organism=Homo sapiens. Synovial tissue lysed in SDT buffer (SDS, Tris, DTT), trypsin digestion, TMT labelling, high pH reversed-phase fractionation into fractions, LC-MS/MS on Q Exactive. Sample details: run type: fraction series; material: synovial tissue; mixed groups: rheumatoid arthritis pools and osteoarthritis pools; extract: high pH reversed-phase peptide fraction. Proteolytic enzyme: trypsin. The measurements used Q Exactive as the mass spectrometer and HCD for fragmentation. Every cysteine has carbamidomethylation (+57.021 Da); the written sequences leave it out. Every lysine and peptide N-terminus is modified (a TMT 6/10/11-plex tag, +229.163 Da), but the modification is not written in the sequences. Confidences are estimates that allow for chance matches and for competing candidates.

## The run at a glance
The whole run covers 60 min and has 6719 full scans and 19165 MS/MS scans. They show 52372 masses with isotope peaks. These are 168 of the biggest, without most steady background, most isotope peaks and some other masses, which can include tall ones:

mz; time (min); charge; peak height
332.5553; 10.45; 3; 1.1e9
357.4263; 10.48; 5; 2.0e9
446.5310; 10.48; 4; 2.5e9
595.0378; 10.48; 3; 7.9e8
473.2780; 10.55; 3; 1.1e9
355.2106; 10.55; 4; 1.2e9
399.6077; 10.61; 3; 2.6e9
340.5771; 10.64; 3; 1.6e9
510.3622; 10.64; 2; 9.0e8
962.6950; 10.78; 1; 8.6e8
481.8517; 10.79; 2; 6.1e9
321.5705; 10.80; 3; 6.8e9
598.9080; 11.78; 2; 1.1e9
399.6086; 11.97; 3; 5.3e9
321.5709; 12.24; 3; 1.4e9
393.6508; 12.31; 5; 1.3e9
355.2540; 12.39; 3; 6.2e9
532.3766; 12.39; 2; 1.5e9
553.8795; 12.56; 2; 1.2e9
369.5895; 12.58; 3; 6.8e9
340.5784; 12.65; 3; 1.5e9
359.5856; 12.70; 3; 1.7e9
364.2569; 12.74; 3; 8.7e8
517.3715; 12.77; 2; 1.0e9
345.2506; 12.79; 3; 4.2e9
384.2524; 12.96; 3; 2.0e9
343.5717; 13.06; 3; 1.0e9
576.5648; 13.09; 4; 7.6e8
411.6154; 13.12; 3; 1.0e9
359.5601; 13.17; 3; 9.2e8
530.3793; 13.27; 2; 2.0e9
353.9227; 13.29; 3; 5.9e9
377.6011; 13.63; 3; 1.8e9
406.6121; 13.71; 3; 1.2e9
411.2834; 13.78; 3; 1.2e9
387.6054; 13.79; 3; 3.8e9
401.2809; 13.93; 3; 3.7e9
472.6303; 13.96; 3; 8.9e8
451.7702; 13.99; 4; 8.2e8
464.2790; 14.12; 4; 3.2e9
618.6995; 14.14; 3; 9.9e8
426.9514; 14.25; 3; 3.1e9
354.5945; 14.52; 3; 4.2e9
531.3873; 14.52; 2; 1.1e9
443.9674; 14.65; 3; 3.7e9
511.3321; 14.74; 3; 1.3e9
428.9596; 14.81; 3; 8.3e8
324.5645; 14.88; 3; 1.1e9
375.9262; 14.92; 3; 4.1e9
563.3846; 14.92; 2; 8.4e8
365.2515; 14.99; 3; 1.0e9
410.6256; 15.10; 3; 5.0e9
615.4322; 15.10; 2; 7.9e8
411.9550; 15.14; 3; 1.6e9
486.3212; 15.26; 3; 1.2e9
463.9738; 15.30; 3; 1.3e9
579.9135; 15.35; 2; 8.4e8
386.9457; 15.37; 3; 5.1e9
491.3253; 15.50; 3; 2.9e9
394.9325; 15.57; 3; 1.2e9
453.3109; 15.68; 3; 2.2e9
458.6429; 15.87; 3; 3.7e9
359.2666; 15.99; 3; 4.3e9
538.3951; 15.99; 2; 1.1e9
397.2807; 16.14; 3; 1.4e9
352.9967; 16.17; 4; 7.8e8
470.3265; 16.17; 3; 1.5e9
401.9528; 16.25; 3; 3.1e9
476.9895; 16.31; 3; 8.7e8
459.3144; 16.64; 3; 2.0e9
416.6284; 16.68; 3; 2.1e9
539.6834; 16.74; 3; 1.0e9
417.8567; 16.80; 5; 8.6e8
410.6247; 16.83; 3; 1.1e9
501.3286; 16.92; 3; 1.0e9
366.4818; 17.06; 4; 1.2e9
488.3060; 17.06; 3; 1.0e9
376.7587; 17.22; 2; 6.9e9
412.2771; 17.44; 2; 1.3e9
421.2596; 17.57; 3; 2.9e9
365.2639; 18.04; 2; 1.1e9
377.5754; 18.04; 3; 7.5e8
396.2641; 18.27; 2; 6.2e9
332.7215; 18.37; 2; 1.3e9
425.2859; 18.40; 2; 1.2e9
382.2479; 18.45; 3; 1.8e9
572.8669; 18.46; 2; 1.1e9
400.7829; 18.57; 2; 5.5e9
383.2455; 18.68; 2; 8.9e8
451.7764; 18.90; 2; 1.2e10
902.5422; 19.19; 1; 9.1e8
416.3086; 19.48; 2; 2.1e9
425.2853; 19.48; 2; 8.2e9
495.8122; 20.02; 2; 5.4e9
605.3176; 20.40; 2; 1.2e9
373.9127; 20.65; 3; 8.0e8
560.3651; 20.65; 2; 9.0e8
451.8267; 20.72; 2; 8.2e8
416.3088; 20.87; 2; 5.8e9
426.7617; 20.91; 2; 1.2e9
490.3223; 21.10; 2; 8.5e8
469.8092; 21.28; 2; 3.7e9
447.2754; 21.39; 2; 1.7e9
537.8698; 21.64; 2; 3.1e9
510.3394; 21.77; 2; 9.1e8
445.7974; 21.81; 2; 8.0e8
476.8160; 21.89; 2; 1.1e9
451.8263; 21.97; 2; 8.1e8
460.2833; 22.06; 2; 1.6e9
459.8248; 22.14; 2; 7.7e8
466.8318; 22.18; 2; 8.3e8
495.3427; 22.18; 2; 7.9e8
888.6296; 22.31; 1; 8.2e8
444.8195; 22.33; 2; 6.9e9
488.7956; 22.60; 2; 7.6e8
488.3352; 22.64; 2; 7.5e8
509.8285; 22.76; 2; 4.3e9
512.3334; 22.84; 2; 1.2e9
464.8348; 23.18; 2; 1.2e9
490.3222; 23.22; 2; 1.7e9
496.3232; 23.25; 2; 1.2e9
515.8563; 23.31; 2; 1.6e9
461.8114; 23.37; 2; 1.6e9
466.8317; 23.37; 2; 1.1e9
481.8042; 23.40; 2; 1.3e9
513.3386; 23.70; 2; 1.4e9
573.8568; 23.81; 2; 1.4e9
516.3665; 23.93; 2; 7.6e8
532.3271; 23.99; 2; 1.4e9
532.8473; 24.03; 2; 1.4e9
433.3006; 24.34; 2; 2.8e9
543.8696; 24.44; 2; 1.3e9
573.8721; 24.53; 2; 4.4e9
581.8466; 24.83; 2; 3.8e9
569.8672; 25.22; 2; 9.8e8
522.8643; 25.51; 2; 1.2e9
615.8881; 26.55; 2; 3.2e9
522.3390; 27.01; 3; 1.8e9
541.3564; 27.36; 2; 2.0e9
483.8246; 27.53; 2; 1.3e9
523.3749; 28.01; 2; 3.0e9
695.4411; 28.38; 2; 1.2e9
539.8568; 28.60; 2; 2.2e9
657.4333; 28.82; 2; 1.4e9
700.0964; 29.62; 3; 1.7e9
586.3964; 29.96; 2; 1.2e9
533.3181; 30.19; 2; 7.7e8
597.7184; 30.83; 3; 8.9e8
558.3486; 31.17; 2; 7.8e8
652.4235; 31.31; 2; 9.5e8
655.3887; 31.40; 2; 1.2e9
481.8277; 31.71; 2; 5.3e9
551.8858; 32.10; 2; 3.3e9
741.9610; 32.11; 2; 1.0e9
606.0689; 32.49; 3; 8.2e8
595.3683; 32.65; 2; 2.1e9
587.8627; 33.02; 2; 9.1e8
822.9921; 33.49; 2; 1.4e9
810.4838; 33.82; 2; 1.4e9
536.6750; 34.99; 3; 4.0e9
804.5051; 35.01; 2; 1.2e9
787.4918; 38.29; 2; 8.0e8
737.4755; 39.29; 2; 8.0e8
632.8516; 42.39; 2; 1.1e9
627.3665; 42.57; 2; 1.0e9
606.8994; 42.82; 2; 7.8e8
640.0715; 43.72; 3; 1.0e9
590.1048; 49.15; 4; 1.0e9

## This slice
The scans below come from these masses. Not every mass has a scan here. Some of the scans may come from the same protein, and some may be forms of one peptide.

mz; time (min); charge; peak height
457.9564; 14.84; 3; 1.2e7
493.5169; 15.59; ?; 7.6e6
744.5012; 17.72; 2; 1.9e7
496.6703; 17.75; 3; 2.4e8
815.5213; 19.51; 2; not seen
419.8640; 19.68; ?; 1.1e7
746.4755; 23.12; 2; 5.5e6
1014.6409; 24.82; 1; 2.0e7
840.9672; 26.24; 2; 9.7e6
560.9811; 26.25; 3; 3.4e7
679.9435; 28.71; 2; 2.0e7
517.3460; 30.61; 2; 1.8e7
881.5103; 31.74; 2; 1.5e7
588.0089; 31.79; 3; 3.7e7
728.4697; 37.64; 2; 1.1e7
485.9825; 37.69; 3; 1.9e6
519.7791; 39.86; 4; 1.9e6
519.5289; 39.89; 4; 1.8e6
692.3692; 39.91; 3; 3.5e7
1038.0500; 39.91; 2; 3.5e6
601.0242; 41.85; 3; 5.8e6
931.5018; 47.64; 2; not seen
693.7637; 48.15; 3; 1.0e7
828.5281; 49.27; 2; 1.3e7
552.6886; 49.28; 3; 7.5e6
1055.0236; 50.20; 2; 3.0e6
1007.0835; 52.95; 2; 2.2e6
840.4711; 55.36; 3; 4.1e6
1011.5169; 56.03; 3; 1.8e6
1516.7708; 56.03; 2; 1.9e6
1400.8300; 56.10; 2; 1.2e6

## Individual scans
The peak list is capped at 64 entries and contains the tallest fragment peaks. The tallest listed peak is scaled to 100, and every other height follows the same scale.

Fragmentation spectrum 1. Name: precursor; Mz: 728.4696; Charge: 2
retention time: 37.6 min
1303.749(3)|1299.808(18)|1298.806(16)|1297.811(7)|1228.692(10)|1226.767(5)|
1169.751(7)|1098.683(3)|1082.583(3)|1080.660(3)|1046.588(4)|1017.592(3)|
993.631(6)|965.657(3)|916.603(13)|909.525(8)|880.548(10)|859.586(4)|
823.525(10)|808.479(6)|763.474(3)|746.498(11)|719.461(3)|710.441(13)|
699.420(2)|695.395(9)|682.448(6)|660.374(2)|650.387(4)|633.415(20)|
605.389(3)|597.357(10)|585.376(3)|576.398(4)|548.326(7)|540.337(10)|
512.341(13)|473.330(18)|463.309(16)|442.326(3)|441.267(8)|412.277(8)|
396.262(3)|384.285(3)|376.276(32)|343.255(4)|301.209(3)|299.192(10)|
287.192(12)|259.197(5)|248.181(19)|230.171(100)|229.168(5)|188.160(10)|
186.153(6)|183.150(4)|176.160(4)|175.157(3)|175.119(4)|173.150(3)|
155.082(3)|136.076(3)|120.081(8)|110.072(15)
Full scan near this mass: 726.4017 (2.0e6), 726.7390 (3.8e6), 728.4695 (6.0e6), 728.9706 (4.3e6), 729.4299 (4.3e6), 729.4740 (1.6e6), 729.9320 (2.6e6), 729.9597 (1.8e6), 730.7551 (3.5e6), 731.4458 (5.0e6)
Match: GPGVGLLGISK
P(correct): 0.99
Also possible: none found
Peak assignments:
m/z 376.276: y1
m/z 463.309: y2
m/z 576.398: y3
m/z 633.415: y4
m/z 746.498: y5
m/z 859.586: y6
m/z 916.603: y7
m/z 1169.751: y10
m/z 585.376: y10²⁺
m/z 287.192: b1
m/z 441.267: b3
m/z 540.337: b4
m/z 597.357: b5
m/z 710.441: b6
m/z 823.525: b7
m/z 880.548: b8
m/z 993.631: b9
m/z 1080.660: b10
m/z 259.197: a1
m/z 512.341: a4
m/z 682.448: a6
m/z 719.461: prec-H2O²⁺
m/z 230.171: cleaved tag

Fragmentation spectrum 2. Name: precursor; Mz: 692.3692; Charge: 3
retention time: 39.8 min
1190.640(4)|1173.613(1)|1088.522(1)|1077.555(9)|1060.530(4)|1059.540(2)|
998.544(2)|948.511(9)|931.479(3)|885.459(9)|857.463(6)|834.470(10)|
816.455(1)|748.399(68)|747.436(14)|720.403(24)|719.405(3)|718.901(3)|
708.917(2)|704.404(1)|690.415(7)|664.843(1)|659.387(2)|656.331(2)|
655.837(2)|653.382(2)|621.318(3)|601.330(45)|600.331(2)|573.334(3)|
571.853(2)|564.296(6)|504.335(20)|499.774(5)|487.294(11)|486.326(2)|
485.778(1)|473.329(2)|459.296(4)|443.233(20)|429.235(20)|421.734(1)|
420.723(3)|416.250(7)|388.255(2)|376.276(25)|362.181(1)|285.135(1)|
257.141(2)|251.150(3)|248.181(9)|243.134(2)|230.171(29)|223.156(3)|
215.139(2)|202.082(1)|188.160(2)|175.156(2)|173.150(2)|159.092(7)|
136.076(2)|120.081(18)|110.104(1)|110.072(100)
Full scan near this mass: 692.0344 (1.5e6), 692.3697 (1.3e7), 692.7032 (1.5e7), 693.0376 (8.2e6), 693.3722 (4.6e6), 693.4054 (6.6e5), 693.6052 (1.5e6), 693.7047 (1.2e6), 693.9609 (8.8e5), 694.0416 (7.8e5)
Match: WANFHLENSGWQK
P(correct): 0.99
Also possible: none found
Peak assignments:
m/z 376.276: y1
m/z 504.335: y2
m/z 690.415: y3
m/z 747.436: y4
m/z 834.470: y5
m/z 948.511: y6
m/z 1077.555: y7
m/z 1190.640: y8
m/z 416.250: b1
m/z 601.330: b3
m/z 748.399: b4
m/z 885.459: b5
m/z 443.233: b5²⁺
m/z 998.544: b6
m/z 499.774: b6²⁺
m/z 564.296: b7²⁺
m/z 621.318: b8²⁺
m/z 486.326: y2-H2O
m/z 816.455: y5-H2O
m/z 931.479: y6-NH3
m/z 1059.540: y7-H2O
m/z 1060.530: y7-NH3
m/z 1173.613: y8-NH3
m/z 388.255: a1
m/z 459.296: a2
m/z 573.334: a3
m/z 720.403: a4
m/z 857.463: a5
m/z 202.082: internal NS
m/z 215.139: internal LE-CO
m/z 223.156: internal HL-CO
m/z 243.134: internal LE
m/z 251.150: internal HL
m/z 257.141: internal FH-CO
m/z 285.135: internal FH
m/z 110.072: immonium H
m/z 120.081: immonium F
m/z 159.092: immonium W
m/z 230.171: cleaved tag

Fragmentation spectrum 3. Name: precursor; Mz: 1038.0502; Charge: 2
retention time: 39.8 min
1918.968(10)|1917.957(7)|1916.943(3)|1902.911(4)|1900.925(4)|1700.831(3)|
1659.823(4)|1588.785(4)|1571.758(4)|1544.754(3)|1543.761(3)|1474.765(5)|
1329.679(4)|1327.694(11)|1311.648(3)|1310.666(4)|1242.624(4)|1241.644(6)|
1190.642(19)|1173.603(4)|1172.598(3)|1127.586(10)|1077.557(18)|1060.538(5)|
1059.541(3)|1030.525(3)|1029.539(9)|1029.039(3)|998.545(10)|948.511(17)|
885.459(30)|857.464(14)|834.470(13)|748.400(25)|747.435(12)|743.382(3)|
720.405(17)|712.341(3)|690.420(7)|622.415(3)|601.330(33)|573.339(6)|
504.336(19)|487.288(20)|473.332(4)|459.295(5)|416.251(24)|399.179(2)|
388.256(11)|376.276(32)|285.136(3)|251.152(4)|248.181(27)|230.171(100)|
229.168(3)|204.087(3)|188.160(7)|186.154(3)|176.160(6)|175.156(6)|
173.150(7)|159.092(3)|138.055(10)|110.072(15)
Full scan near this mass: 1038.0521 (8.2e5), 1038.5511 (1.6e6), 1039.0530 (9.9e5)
The same neutral mass as scan 2, in a different charge state and at about the same time. The peaks in common include scan 2's y1, y2, y3, y4, y5, y6, y7 and y8.
Match: WANFHLENSGWQK
P(correct): 0.99
Also possible: none found
Peak assignments:
m/z 376.276: y1
m/z 504.336: y2
m/z 690.420: y3
m/z 747.435: y4
m/z 834.470: y5
m/z 948.511: y6
m/z 1077.557: y7
m/z 1190.642: y8
m/z 1327.694: y9
m/z 1474.765: y10
m/z 416.251: b1
m/z 487.288: b2
m/z 601.330: b3
m/z 748.400: b4
m/z 885.459: b5
m/z 998.545: b6
m/z 1127.586: b7
m/z 1241.644: b8
m/z 1571.758: b11
m/z 1059.541: y7-H2O
m/z 1060.538: y7-NH3
m/z 1173.603: y8-NH3
m/z 1310.666: b9-H2O
m/z 1311.648: b9-NH3
m/z 388.256: a1
m/z 459.295: a2
m/z 573.339: a3
m/z 720.405: a4
m/z 857.464: a5
m/z 1543.761: a11
m/z 1029.039: prec-H2O²⁺
m/z 1029.539: prec-NH3²⁺
m/z 251.152: internal HL
m/z 285.136: internal FH
m/z 399.179: internal NFH
m/z 110.072: immonium H
m/z 159.092: immonium W
m/z 230.171: cleaved tag
m/z 1544.754: a11 M+1

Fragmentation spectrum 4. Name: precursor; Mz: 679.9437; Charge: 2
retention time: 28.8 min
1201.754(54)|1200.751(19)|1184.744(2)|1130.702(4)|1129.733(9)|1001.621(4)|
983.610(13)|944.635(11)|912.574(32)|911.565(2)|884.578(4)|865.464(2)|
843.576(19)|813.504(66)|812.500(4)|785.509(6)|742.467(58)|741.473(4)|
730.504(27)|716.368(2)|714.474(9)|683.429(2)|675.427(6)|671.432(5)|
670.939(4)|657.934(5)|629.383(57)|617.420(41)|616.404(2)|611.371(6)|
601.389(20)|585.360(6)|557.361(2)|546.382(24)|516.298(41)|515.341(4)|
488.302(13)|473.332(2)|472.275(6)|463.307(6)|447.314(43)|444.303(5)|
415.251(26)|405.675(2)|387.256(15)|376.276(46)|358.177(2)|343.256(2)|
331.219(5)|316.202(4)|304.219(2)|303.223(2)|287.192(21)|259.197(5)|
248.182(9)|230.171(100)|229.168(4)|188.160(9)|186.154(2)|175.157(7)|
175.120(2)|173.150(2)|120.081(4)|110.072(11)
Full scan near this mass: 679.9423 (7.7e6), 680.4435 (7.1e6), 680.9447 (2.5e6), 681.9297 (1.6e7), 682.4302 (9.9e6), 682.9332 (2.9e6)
Match: GQTLLAVAK
P(correct): 0.99
Also possible: none found
Peak assignments:
m/z 376.276: y1
m/z 447.314: y2
m/z 546.382: y3
m/z 617.420: y4
m/z 730.504: y5
m/z 944.635: y7
m/z 287.192: b1
m/z 415.251: b2
m/z 516.298: b3
m/z 629.383: b4
m/z 742.467: b5
m/z 813.504: b6
m/z 912.574: b7
m/z 983.610: b8
m/z 611.371: b4-H2O
m/z 259.197: a1
m/z 387.256: a2
m/z 488.302: a3
m/z 601.389: a4
m/z 714.474: a5
m/z 785.509: a6
m/z 884.578: a7
m/z 670.939: prec-H2O²⁺
m/z 671.432: prec-NH3²⁺
m/z 230.171: cleaved tag

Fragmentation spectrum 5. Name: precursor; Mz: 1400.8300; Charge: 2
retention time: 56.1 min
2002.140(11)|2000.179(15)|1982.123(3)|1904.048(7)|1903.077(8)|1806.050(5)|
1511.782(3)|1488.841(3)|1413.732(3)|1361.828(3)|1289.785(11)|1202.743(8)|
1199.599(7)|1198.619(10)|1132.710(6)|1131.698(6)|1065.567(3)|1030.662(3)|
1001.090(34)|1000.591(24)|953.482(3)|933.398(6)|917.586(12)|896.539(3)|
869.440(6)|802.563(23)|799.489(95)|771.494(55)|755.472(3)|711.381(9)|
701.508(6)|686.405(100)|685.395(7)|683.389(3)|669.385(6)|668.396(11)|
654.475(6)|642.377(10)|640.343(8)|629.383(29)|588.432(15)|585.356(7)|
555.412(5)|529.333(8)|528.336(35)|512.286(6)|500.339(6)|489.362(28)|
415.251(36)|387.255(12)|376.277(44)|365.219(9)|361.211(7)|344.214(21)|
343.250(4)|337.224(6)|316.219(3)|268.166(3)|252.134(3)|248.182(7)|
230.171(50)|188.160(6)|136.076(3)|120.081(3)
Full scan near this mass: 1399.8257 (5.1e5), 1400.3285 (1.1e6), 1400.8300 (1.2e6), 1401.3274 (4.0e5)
Match: NALTGLPPGLFQASATLDTLVLK selected as M+2
P(correct): 0.99
Also possible: none found
Peak assignments:
m/z 376.277: y1
m/z 489.362: y2
m/z 588.432: y3
m/z 701.508: y4
m/z 802.563: y5
m/z 917.586: y6
m/z 1030.662: y7
m/z 1131.698: y8
m/z 1202.743: y9
m/z 1289.785: y10
m/z 1806.050: y15
m/z 1903.077: y16
m/z 2000.179: y17
m/z 1000.591: y17²⁺
m/z 344.214: b1
m/z 415.251: b2
m/z 528.336: b3
m/z 629.383: b4
m/z 686.405: b5
m/z 799.489: b6
m/z 896.539: b7
m/z 1982.123: y17-H2O
m/z 668.396: b5-H2O
m/z 669.385: b5-NH3
m/z 316.219: a1
m/z 387.255: a2
m/z 500.339: a3
m/z 771.494: a6
m/z 252.134: internal PPG
m/z 268.166: internal GLP
m/z 365.219: internal GLPP
m/z 512.286: internal PPGLF
m/z 640.343: internal PPGLFQ
m/z 120.081: immonium F
m/z 230.171: cleaved tag
m/z 1001.090: y17²⁺ M+1
m/z 1132.710: y8 M+1

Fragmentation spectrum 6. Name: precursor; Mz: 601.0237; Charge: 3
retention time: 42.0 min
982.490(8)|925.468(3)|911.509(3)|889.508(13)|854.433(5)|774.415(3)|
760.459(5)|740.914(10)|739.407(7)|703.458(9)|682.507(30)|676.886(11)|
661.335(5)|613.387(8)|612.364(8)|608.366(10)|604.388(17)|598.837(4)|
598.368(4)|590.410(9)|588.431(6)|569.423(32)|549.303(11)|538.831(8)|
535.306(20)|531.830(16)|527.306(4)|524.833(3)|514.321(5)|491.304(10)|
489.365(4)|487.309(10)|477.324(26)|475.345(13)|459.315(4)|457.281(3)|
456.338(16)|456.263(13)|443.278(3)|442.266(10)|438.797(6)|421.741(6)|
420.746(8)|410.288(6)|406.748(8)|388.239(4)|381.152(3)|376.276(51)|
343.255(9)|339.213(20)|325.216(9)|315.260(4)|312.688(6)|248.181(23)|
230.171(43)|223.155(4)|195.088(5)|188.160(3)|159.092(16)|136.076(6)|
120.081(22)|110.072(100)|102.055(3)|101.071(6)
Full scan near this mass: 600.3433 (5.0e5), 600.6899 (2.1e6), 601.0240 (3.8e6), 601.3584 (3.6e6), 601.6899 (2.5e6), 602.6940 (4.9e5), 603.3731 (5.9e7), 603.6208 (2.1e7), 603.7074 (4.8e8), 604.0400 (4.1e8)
Match: LLLLHGADMMTK
P(correct): 0.99
Also possible: none found
Peak assignments:
m/z 376.276: y1
m/z 477.324: y2
m/z 608.366: y3
m/z 739.407: y4
m/z 854.433: y5
m/z 925.468: y6
m/z 982.490: y7
m/z 343.255: b1
m/z 456.338: b2
m/z 569.423: b3
m/z 682.507: b4
m/z 410.288: b5²⁺
m/z 438.797: b6²⁺
m/z 531.830: b8²⁺
m/z 459.315: y2-H2O
m/z 315.260: a1
m/z 195.088: internal HG
m/z 381.152: internal HGAD
m/z 110.072: immonium H
m/z 230.171: cleaved tag

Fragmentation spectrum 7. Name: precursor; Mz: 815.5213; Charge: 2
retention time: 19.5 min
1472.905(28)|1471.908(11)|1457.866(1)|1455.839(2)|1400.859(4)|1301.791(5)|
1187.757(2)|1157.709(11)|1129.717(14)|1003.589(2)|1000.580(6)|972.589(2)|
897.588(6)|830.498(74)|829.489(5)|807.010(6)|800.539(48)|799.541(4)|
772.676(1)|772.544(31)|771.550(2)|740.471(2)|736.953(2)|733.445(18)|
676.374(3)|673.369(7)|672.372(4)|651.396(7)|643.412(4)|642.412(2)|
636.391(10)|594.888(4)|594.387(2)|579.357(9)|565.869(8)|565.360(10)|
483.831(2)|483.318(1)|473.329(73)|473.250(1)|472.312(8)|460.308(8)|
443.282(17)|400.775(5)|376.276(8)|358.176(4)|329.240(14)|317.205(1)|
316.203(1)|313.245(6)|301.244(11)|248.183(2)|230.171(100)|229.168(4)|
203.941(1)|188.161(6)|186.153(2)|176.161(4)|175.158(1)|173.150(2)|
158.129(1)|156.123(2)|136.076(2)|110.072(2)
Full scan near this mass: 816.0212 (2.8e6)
Match: VNKPPYPK
P(correct): 0.99
Also possible: none found
Peak assignments:
m/z 376.276: y1
m/z 473.329: y2
m/z 636.391: y3
m/z 733.445: y4
m/z 830.498: y5
m/z 1187.757: y6
m/z 594.387: y6²⁺
m/z 1301.791: y7
m/z 651.396: y7²⁺
m/z 329.240: b1
m/z 443.282: b2
m/z 800.539: b3
m/z 897.588: b4
m/z 1157.709: b6
m/z 579.357: b6²⁺
m/z 301.244: a1
m/z 772.544: a3
m/z 1129.717: a6
m/z 807.010: prec-NH3²⁺
m/z 358.176: internal PPY
m/z 472.312: internal NK
m/z 136.076: immonium Y
m/z 230.171: cleaved tag

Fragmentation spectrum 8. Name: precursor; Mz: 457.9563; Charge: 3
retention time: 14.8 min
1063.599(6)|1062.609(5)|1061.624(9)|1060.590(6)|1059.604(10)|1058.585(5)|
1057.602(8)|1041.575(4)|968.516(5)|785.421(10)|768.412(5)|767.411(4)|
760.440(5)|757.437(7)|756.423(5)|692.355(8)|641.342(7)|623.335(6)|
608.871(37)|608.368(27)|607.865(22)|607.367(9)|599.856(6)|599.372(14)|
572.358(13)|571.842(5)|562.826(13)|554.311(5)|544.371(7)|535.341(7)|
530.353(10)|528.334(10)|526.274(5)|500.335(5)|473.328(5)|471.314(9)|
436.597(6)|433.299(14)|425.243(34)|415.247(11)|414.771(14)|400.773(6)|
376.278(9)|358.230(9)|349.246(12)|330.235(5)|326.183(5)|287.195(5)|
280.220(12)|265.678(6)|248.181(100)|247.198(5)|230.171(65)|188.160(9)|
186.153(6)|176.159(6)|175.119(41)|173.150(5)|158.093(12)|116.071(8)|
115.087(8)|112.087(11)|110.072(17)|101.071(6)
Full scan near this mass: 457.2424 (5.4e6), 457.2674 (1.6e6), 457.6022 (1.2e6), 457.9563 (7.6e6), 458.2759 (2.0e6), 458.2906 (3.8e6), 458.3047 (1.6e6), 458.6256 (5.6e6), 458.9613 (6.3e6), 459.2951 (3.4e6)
Match: KGPSLQQR
P(correct): 0.65
Also possible: none found
Peak assignments:
m/z 175.119: y1
m/z 785.421: y7
m/z 414.771: b4²⁺
m/z 471.314: b5²⁺
m/z 535.341: b6²⁺
m/z 599.372: b7²⁺
m/z 158.093: y1-NH3
m/z 767.411: y7-H2O
m/z 101.071: immonium Q
m/z 112.087: immonium R-NH3
m/z 230.171: cleaved tag

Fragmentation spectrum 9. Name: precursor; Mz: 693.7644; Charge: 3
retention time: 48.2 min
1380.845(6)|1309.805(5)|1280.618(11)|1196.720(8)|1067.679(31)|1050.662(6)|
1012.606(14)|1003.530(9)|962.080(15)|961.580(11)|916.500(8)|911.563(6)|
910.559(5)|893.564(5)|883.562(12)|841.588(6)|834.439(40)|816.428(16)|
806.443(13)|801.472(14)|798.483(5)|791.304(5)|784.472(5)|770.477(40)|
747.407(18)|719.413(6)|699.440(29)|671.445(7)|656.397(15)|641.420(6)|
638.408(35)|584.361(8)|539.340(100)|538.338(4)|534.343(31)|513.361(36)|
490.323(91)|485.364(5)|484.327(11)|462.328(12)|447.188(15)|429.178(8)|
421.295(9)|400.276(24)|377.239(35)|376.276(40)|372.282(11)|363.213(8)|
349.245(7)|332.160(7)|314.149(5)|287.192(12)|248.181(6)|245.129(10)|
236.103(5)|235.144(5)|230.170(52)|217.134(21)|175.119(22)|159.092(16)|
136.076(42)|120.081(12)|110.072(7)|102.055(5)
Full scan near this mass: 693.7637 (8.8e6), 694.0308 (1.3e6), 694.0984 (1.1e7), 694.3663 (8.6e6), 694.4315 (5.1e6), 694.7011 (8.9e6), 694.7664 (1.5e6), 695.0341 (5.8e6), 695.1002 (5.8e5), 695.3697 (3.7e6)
Match: GLLWALEPEKPLVR
P(correct): 0.99
Also possible: none found
Peak assignments:
m/z 175.119: y1
m/z 484.327: y4
m/z 841.588: y5
m/z 421.295: y5²⁺
m/z 1067.679: y7
m/z 534.343: y7²⁺
m/z 1196.720: y8
m/z 1309.805: y9
m/z 1380.845: y10
m/z 287.192: b1
m/z 400.276: b2
m/z 513.361: b3
m/z 699.440: b4
m/z 770.477: b5
m/z 883.562: b6
m/z 1012.606: b7
m/z 798.483: b10²⁺
m/z 1050.662: y7-NH3
m/z 372.282: a2
m/z 485.364: a3
m/z 671.445: a4
m/z 584.361: internal PEK
m/z 893.564: internal PEKPLV
m/z 102.055: immonium E
m/z 159.092: immonium W
m/z 230.170: cleaved tag

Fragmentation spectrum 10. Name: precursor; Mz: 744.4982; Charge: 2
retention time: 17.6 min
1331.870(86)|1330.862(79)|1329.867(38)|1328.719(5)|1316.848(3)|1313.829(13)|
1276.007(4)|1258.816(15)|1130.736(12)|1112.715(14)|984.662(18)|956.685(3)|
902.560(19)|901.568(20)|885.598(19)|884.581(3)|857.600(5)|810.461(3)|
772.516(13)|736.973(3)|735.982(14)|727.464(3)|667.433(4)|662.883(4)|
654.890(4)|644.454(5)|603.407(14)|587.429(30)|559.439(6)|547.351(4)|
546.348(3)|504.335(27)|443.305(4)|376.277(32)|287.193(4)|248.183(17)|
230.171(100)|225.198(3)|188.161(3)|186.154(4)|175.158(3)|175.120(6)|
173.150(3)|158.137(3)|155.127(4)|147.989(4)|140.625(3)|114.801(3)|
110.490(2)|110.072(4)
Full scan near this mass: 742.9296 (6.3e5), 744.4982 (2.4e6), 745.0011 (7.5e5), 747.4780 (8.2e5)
Match: KGQLVQK
P(correct): 0.99
Also possible: none found
Peak assignments:
m/z 376.277: y1
m/z 504.335: y2
m/z 603.407: y3
m/z 901.568: y6
m/z 587.429: b1
m/z 644.454: b2
m/z 772.516: b3
m/z 885.598: b4
m/z 443.305: b4²⁺
m/z 984.662: b5
m/z 1112.715: b6
m/z 559.439: a1
m/z 857.600: a4
m/z 735.982: prec-NH3²⁺
m/z 230.171: cleaved tag

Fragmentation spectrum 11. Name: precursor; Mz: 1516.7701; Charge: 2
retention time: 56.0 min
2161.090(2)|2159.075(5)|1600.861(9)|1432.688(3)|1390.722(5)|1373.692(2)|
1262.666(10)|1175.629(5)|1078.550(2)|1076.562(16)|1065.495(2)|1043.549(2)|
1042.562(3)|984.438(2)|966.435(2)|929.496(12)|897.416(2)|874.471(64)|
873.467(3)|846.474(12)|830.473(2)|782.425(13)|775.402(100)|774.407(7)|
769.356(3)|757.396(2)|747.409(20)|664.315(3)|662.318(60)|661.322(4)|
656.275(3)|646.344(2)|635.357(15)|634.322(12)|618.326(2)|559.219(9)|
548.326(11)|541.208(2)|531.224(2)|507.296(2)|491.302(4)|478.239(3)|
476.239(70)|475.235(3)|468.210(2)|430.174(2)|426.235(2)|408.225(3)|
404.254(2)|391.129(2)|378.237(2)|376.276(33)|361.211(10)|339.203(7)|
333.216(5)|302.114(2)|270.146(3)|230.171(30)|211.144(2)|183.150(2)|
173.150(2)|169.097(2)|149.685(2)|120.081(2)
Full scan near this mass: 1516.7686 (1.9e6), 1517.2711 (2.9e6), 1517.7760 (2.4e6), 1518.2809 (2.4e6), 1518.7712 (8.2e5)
Match: MDWLVPATCEPIQSVFFFSGDK
P(correct): 0.99
Also possible: none found
Peak assignments:
m/z 376.276: y1
m/z 491.302: y2
m/z 548.326: y3
m/z 635.357: y4
m/z 782.425: y5
m/z 929.496: y6
m/z 1076.562: y7
m/z 1175.629: y8
m/z 1262.666: y9
m/z 1390.722: y10
m/z 1600.861: y12
m/z 2159.075: y17
m/z 361.211: b1
m/z 476.239: b2
m/z 662.318: b3
m/z 775.402: b4
m/z 874.471: b5
m/z 1042.562: b7
m/z 1432.688: b10
m/z 618.326: y4-NH3
m/z 1373.692: y10-NH3
m/z 757.396: b4-H2O
m/z 333.216: a1
m/z 634.322: a3
m/z 747.409: a4
m/z 846.474: a5
m/z 169.097: internal PA
m/z 183.150: internal PI-CO
m/z 211.144: internal PI
m/z 270.146: internal PAT
m/z 302.114: internal DW
m/z 339.203: internal PIQ
m/z 391.129: internal TCE
m/z 426.235: internal PIQS
m/z 430.174: internal PATC
m/z 559.219: internal PATCE
m/z 656.275: internal PATCEP
m/z 120.081: immonium F
m/z 230.171: cleaved tag

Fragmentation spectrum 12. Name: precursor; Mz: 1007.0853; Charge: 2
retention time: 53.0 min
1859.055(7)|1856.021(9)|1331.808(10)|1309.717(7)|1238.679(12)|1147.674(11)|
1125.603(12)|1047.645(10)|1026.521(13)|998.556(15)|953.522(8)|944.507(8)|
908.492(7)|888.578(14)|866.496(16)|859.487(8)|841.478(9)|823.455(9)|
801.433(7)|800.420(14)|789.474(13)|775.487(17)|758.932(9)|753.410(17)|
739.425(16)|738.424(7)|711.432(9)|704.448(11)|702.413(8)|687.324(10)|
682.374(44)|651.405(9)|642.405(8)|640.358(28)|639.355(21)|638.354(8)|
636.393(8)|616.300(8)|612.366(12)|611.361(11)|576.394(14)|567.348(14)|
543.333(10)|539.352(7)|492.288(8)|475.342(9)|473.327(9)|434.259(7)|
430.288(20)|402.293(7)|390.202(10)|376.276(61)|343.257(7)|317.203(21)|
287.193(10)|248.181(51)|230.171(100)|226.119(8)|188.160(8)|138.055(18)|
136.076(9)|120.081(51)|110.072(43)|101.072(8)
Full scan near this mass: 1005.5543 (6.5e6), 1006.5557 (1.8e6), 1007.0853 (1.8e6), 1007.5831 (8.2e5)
Match: SLHDALCVLAQTVK
P(correct): 0.99
Also possible: none found
Peak assignments:
m/z 376.276: y1
m/z 475.342: y2
m/z 576.394: y3
m/z 704.448: y4
m/z 775.487: y5
m/z 888.578: y6
m/z 1147.674: y8
m/z 1331.808: y10
m/z 317.203: b1
m/z 430.288: b2
m/z 567.348: b3
m/z 682.374: b4
m/z 753.410: b5
m/z 866.496: b6
m/z 1026.521: b7
m/z 1125.603: b8
m/z 1238.679: b9
m/z 1309.717: b10
m/z 402.293: a2
m/z 539.352: a3
m/z 101.072: immonium Q
m/z 110.072: immonium H
m/z 230.171: cleaved tag

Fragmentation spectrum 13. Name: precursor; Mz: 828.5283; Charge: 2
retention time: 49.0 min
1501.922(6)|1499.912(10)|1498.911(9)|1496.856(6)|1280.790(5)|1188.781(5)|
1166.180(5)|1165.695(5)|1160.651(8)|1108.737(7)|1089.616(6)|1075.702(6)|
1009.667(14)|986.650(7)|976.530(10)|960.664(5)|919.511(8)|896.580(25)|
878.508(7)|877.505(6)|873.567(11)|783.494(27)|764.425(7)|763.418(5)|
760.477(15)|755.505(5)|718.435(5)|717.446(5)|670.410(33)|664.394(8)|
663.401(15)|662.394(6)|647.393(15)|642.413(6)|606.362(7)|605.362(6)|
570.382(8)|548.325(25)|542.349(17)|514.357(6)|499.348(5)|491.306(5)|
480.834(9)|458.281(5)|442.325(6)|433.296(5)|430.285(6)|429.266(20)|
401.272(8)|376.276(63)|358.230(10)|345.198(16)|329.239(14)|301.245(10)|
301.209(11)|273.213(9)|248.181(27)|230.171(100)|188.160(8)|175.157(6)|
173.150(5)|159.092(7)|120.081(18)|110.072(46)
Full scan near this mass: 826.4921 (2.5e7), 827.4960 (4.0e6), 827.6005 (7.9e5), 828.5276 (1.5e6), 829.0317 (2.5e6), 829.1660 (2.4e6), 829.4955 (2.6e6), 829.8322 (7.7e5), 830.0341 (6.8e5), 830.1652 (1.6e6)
Match: AGALQLLLVGDK
P(correct): 0.99
Also possible: none found
Peak assignments:
m/z 376.276: y1
m/z 491.306: y2
m/z 548.325: y3
m/z 647.393: y4
m/z 760.477: y5
m/z 873.567: y6
m/z 986.650: y7
m/z 301.209: b1
m/z 358.230: b2
m/z 429.266: b3
m/z 542.349: b4
m/z 670.410: b5
m/z 783.494: b6
m/z 896.580: b7
m/z 1009.667: b8
m/z 1108.737: b9
m/z 1280.790: b11
m/z 273.213: a1
m/z 401.272: a3
m/z 514.357: a4
m/z 642.413: a5
m/z 755.505: a6
m/z 230.171: cleaved tag

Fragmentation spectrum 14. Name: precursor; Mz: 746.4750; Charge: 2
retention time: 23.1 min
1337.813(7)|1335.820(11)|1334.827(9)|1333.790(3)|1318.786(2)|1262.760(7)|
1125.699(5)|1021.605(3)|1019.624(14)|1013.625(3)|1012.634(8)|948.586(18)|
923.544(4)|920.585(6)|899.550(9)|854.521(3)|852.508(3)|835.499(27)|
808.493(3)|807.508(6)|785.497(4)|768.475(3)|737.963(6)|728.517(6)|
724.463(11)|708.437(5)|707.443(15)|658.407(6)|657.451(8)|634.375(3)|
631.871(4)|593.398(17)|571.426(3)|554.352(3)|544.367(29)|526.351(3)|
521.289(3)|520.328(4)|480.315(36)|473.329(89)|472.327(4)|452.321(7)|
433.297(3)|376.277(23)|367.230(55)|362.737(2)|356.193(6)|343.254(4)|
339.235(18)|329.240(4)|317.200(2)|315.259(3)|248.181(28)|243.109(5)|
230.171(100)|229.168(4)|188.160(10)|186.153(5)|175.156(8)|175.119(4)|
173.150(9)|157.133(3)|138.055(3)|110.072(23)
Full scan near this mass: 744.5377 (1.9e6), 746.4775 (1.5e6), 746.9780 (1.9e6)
Match: HLLNQIAPK
P(correct): 0.99
Also possible: none found
Peak assignments:
m/z 376.277: y1
m/z 473.329: y2
m/z 544.367: y3
m/z 657.451: y4
m/z 899.550: y6
m/z 1012.634: y7
m/z 367.230: b1
m/z 480.315: b2
m/z 593.398: b3
m/z 707.443: b4
m/z 835.499: b5
m/z 948.586: b6
m/z 1019.624: b7
m/z 768.475: y5-NH3
m/z 339.235: a1
m/z 452.321: a2
m/z 807.508: a5
m/z 920.585: a6
m/z 737.963: prec-NH3²⁺
m/z 243.109: internal NQ
m/z 356.193: internal LNQ
m/z 110.072: immonium H
m/z 230.171: cleaved tag

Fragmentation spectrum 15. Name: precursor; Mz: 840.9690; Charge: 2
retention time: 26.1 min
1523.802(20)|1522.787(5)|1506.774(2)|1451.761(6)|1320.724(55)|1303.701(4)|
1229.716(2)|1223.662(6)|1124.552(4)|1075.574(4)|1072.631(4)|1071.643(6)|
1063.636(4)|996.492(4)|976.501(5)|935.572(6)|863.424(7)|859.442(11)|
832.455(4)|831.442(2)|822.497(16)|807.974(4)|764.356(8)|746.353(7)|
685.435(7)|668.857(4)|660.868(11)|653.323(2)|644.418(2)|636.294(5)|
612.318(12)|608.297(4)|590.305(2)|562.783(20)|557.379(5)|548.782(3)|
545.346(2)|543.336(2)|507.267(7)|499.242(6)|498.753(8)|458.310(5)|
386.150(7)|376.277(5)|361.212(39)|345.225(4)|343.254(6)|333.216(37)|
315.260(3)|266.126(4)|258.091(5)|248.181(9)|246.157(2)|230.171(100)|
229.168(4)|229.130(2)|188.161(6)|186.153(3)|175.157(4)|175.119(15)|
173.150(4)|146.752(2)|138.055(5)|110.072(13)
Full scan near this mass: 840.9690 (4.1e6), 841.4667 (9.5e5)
Match: MPCQLHQVIVAR
P(correct): 0.99
Also possible: none found
Peak assignments:
m/z 175.119: y1
m/z 246.157: y2
m/z 345.225: y3
m/z 458.310: y4
m/z 557.379: y5
m/z 685.435: y6
m/z 822.497: y7
m/z 935.572: y8
m/z 1063.636: y9
m/z 1223.662: y10
m/z 1320.724: y11
m/z 660.868: y11²⁺
m/z 361.212: b1
m/z 746.353: b4
m/z 859.442: b5
m/z 996.492: b6
m/z 498.753: b6²⁺
m/z 1124.552: b7
m/z 562.783: b7²⁺
m/z 612.318: b8²⁺
m/z 668.857: b9²⁺
m/z 229.130: y2-NH3
m/z 1303.701: y11-NH3
m/z 333.216: a1
m/z 590.305: a3
m/z 831.442: a5
m/z 832.455: prec-NH3²⁺
m/z 258.091: internal PC
m/z 266.126: internal HQ
m/z 386.150: internal PCQ
m/z 507.267: internal QLHQ
m/z 636.294: internal PCQLH
m/z 764.356: internal PCQLHQ
m/z 110.072: immonium H
m/z 230.171: cleaved tag

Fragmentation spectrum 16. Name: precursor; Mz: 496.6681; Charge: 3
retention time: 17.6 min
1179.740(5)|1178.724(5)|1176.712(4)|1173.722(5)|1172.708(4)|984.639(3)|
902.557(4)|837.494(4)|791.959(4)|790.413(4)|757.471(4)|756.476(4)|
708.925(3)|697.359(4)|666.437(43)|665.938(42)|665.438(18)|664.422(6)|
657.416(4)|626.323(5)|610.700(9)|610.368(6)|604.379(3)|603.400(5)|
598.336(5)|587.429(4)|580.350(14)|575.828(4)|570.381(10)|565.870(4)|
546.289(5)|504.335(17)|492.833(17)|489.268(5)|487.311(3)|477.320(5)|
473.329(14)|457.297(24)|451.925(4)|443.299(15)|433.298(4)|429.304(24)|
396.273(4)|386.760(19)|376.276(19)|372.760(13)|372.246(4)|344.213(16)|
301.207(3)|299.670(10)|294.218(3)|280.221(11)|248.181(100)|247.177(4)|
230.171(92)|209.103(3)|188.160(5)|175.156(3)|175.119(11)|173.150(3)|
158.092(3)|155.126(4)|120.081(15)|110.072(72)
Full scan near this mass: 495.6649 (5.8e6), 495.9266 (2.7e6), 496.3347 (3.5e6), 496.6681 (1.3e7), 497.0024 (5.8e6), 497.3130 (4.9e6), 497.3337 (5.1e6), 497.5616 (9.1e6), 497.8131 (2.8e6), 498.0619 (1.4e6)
The same neutral mass as scan 10, in a different charge state and at about the same time. Recurring here: that scan's b1, b4²⁺, y1, y2 and y3.
Match: KGQLVQK
P(correct): 0.90
Also possible: none found
Peak assignments:
m/z 376.276: y1
m/z 504.335: y2
m/z 603.400: y3
m/z 587.429: b1
m/z 294.218: b1²⁺
m/z 386.760: b3²⁺
m/z 443.299: b4²⁺
m/z 492.833: b5²⁺
m/z 487.311: y2-NH3
m/z 230.171: cleaved tag

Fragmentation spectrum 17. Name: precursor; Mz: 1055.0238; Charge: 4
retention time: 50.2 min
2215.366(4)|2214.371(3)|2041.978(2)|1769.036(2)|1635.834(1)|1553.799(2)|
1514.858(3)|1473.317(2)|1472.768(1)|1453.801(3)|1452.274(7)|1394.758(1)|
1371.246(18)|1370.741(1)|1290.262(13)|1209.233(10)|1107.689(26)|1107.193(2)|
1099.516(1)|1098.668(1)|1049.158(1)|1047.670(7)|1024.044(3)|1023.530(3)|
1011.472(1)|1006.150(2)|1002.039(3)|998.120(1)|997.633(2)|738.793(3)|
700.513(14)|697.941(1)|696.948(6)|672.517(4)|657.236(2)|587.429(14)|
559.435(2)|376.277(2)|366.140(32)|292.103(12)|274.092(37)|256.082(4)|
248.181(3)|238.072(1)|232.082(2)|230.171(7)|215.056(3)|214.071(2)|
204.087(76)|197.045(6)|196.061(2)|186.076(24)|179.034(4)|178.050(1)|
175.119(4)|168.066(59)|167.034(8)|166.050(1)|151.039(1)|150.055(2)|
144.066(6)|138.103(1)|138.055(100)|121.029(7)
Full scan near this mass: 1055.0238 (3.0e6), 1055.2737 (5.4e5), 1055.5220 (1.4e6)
Match: KLPPGLLAN[Glycan:HexNAc4Hex5NeuAc2]FTLLR selected as M+1
P(correct): 0.90
Also possible: none found
Peak assignments:
m/z 175.119: y1
m/z 587.429: b1
m/z 700.513: b2
m/z 559.435: a1
m/z 672.517: a2
m/z 138.055: HexNAc fragment
m/z 144.066: HexNAc fragment
m/z 168.066: HexNAc-2H2O
m/z 186.076: HexNAc-H2O
m/z 204.087: HexNAc
m/z 274.092: NeuAc-H2O
m/z 292.103: NeuAc
m/z 366.140: HexHexNAc
m/z 657.236: HexHexNAcNeuAc
m/z 738.793: Y1³⁺
m/z 1006.150: Y0²⁺
m/z 1107.689: Y1²⁺
m/z 1209.233: Y2²⁺
m/z 1290.262: Y3²⁺
m/z 2214.371: Y1
m/z 230.171: cleaved tag
m/z 2215.366: Y1 M+1

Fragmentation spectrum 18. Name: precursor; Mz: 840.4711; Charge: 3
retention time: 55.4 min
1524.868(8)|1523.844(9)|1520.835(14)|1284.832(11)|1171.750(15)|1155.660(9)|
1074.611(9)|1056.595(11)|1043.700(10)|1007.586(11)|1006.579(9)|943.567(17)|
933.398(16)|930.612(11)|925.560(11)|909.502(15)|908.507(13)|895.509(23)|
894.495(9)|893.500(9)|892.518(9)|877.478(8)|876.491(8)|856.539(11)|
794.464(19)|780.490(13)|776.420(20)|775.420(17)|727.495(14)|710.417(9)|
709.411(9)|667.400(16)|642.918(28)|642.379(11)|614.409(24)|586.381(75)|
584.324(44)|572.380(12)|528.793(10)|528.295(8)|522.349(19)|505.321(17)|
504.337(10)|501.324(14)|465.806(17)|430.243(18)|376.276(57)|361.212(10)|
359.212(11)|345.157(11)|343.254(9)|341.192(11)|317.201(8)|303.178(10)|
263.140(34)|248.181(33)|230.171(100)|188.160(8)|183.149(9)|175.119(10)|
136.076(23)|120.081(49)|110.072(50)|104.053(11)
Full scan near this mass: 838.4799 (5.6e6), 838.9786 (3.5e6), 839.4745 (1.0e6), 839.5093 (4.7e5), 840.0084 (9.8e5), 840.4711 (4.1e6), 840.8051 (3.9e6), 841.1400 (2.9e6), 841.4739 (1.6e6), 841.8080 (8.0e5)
Match: SLAILESMVLNSHDLYQK
P(correct): 0.99
Also possible: none found
Peak assignments:
m/z 376.276: y1
m/z 504.337: y2
m/z 667.400: y3
m/z 780.490: y4
m/z 895.509: y5
m/z 317.201: b1
m/z 501.324: b3
m/z 614.409: b4
m/z 727.495: b5
m/z 856.539: b6
m/z 943.567: b7
m/z 1074.611: b8
m/z 925.560: b7-H2O
m/z 1056.595: b8-H2O
m/z 1155.660: b9-H2O
m/z 104.053: immonium M
m/z 110.072: immonium H
m/z 136.076: immonium Y
m/z 230.171: cleaved tag

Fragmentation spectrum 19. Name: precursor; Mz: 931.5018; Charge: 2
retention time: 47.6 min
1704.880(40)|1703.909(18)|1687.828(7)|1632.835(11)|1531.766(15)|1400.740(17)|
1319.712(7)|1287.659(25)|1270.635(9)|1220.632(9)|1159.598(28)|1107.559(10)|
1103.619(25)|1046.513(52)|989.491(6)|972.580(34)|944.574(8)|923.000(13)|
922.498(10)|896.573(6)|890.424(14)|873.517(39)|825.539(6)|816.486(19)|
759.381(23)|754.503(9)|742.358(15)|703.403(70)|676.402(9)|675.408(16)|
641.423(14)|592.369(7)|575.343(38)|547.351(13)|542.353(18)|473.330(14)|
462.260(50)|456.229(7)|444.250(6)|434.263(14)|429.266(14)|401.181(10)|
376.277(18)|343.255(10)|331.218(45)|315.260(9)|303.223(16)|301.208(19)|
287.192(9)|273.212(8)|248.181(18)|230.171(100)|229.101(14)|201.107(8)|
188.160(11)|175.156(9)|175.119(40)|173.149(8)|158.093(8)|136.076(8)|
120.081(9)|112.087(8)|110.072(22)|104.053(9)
Match: TMLQIGVMPMLNER
P(correct): 0.99
Also possible: none found
Peak assignments:
m/z 175.119: y1
m/z 759.381: y6
m/z 890.424: y7
m/z 989.491: y8
m/z 1046.513: y9
m/z 1159.598: y10
m/z 1287.659: y11
m/z 1400.740: y12
m/z 331.218: b1
m/z 462.260: b2
m/z 575.343: b3
m/z 703.403: b4
m/z 816.486: b5
m/z 972.580: b7
m/z 1103.619: b8
m/z 158.093: y1-NH3
m/z 401.181: y3-NH3
m/z 742.358: y6-NH3
m/z 1270.635: y11-NH3
m/z 444.250: b2-H2O
m/z 303.223: a1
m/z 434.263: a2
m/z 547.351: a3
m/z 675.408: a4
m/z 922.498: prec-H2O²⁺
m/z 201.107: internal MP-CO
m/z 229.101: internal MP
m/z 456.229: internal PMLN
m/z 104.053: immonium M
m/z 112.087: immonium R-NH3
m/z 230.171: cleaved tag
m/z 923.000: prec-H2O²⁺ M+1

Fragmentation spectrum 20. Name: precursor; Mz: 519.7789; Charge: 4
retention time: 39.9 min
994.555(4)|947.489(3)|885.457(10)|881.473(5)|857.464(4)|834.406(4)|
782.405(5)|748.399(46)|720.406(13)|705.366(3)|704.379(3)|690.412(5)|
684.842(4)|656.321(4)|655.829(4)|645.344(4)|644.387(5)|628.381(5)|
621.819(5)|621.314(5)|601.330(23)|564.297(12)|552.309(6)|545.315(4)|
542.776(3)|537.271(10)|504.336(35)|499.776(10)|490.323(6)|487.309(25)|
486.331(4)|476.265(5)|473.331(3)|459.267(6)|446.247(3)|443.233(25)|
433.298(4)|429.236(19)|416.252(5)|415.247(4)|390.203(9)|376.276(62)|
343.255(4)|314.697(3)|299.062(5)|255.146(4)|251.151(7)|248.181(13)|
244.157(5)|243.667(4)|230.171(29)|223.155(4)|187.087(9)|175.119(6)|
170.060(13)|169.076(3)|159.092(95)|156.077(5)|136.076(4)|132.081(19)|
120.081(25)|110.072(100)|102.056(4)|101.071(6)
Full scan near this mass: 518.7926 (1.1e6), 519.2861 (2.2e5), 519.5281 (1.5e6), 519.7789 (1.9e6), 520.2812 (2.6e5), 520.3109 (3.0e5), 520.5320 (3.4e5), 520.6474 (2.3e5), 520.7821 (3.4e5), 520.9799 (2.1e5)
Match: WANFHLENSGWQK selected as M+1
P(correct): 0.99
Also possible: none found
Peak assignments:
m/z 376.276: y1
m/z 504.336: y2
m/z 690.412: y3
m/z 416.252: b1
m/z 601.330: b3
m/z 748.399: b4
m/z 885.457: b5
m/z 443.233: b5²⁺
m/z 499.776: b6²⁺
m/z 564.297: b7²⁺
m/z 621.314: b8²⁺
m/z 487.309: y2-NH3
m/z 244.157: y2-NH3²⁺
m/z 655.829: b9-H2O²⁺
m/z 656.321: b9-NH3²⁺
m/z 720.406: a4
m/z 857.464: a5
m/z 223.155: internal HL-CO
m/z 251.151: internal HL
m/z 101.071: immonium Q
m/z 102.056: immonium E
m/z 110.072: immonium H
m/z 120.081: immonium F
m/z 159.092: immonium W
m/z 230.171: cleaved tag
m/z 621.819: b8²⁺ M+1

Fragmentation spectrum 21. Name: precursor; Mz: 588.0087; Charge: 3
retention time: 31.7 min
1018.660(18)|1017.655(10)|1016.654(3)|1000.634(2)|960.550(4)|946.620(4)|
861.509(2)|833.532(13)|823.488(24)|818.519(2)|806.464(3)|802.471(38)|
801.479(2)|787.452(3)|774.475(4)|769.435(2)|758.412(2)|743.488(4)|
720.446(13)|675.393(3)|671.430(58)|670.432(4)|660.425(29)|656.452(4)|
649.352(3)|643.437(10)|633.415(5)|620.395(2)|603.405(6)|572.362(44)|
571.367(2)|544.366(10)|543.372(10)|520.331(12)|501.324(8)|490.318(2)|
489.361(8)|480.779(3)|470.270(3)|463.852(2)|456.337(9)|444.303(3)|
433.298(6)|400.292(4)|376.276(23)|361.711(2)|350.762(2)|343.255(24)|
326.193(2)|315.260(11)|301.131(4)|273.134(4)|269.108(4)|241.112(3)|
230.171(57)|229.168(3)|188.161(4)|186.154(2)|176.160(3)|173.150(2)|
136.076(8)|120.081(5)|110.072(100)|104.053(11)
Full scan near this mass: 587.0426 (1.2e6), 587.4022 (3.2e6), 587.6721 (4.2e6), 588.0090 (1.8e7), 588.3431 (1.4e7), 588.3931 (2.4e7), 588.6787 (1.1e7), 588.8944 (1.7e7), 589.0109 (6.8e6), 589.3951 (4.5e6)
Match: LTGAVMHYGNLK
P(correct): 0.99
Also possible: none found
Peak assignments:
m/z 376.276: y1
m/z 489.361: y2
m/z 603.405: y3
m/z 660.425: y4
m/z 823.488: y5
m/z 960.550: y6
m/z 480.779: y6²⁺
m/z 343.255: b1
m/z 444.303: b2
m/z 501.324: b3
m/z 572.362: b4
m/z 671.430: b5
m/z 802.471: b6
m/z 470.270: b7²⁺
m/z 806.464: y5-NH3
m/z 315.260: a1
m/z 544.366: a4
m/z 643.437: a5
m/z 774.475: a6
m/z 241.112: internal MH-CO
m/z 269.108: internal MH
m/z 273.134: internal HY-CO
m/z 301.131: internal HY
m/z 104.053: immonium M
m/z 110.072: immonium H
m/z 136.076: immonium Y
m/z 230.171: cleaved tag

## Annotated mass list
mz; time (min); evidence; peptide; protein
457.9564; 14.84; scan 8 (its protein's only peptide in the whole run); KGPSLQQR (uncertain); UACA, if the peptide is right (rests on one peptide)
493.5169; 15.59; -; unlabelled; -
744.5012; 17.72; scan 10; KGQLVQK; LAMA4
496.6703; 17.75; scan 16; KGQLVQK; LAMA4
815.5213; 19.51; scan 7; VNKPPYPK; PLS3 (or a close relative)
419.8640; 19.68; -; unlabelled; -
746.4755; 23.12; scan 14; HLLNQIAPK; PLS3 (or a close relative)
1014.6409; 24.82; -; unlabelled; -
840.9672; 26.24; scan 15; MPCQLHQVIVAR; CAPN2
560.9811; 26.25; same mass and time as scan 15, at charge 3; MPCQLHQVIVAR; CAPN2
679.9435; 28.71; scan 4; GQTLLAVAK; LRG1
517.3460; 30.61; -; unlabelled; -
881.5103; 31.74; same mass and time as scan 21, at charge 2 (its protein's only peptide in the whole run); LTGAVMHYGNLK; MYH2 (rests on one peptide)
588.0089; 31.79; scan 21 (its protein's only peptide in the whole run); LTGAVMHYGNLK; MYH2 (rests on one peptide)
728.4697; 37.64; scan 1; GPGVGLLGISK; ACOT1 (or a close relative)
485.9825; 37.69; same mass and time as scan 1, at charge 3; GPGVGLLGISK; ACOT1 (or a close relative)
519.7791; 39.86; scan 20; WANFHLENSGWQK selected as M+1; PLS3
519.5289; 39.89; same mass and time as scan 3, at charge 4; WANFHLENSGWQK; PLS3
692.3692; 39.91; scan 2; WANFHLENSGWQK; PLS3
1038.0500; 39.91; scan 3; WANFHLENSGWQK; PLS3
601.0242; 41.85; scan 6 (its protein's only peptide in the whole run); LLLLHGADMMTK; ANKRD2 (rests on one peptide)
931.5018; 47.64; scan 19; TMLQIGVMPMLNER; PLTP
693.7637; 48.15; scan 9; GLLWALEPEKPLVR; ACOT1 (or a close relative)
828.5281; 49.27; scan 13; AGALQLLLVGDK; PLTP
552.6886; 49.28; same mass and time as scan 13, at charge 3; AGALQLLLVGDK; PLTP
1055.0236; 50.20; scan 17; KLPPGLLAN[Glycan:HexNAc4Hex5NeuAc2]FTLLR selected as M+1; LRG1
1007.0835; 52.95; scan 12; SLHDALCVLAQTVK; CCT2
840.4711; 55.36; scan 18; SLAILESMVLNSHDLYQK; ELMO1
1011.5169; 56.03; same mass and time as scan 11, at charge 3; MDWLVPATCEPIQSVFFFSGDK; VTN
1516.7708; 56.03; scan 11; MDWLVPATCEPIQSVFFFSGDK; VTN
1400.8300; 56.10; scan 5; NALTGLPPGLFQASATLDTLVLK selected as M+2; LRG1

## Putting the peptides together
- Scans 1 and 9: 2 peptides of Acyl-coenzyme A thioesterase 1 (ACOT1, Q86TX2). These scans cover residues 79-92 and 223-233 of its 421 residues. Each could also come from a close relative.
- Scans 2, 3, 7, 14 and 20: 3 peptides of Plastin-3 (PLS3, P13797). These scans cover residues 276-288, 304-312 and 445-452 of its 630 residues. 2 of the peptides could also come from a close relative.
- Scans 4, 5 and 17: 3 peptides of Leucine-rich alpha-2-glycoprotein (LRG1, P02750). These scans cover residues 126-148, 178-191 and 337-345 of its 347 residues.
- Scans 13 and 19: 2 peptides of Phospholipid transfer protein (PLTP, P55058). These scans cover residues 283-294 and 416-429 of its 493 residues.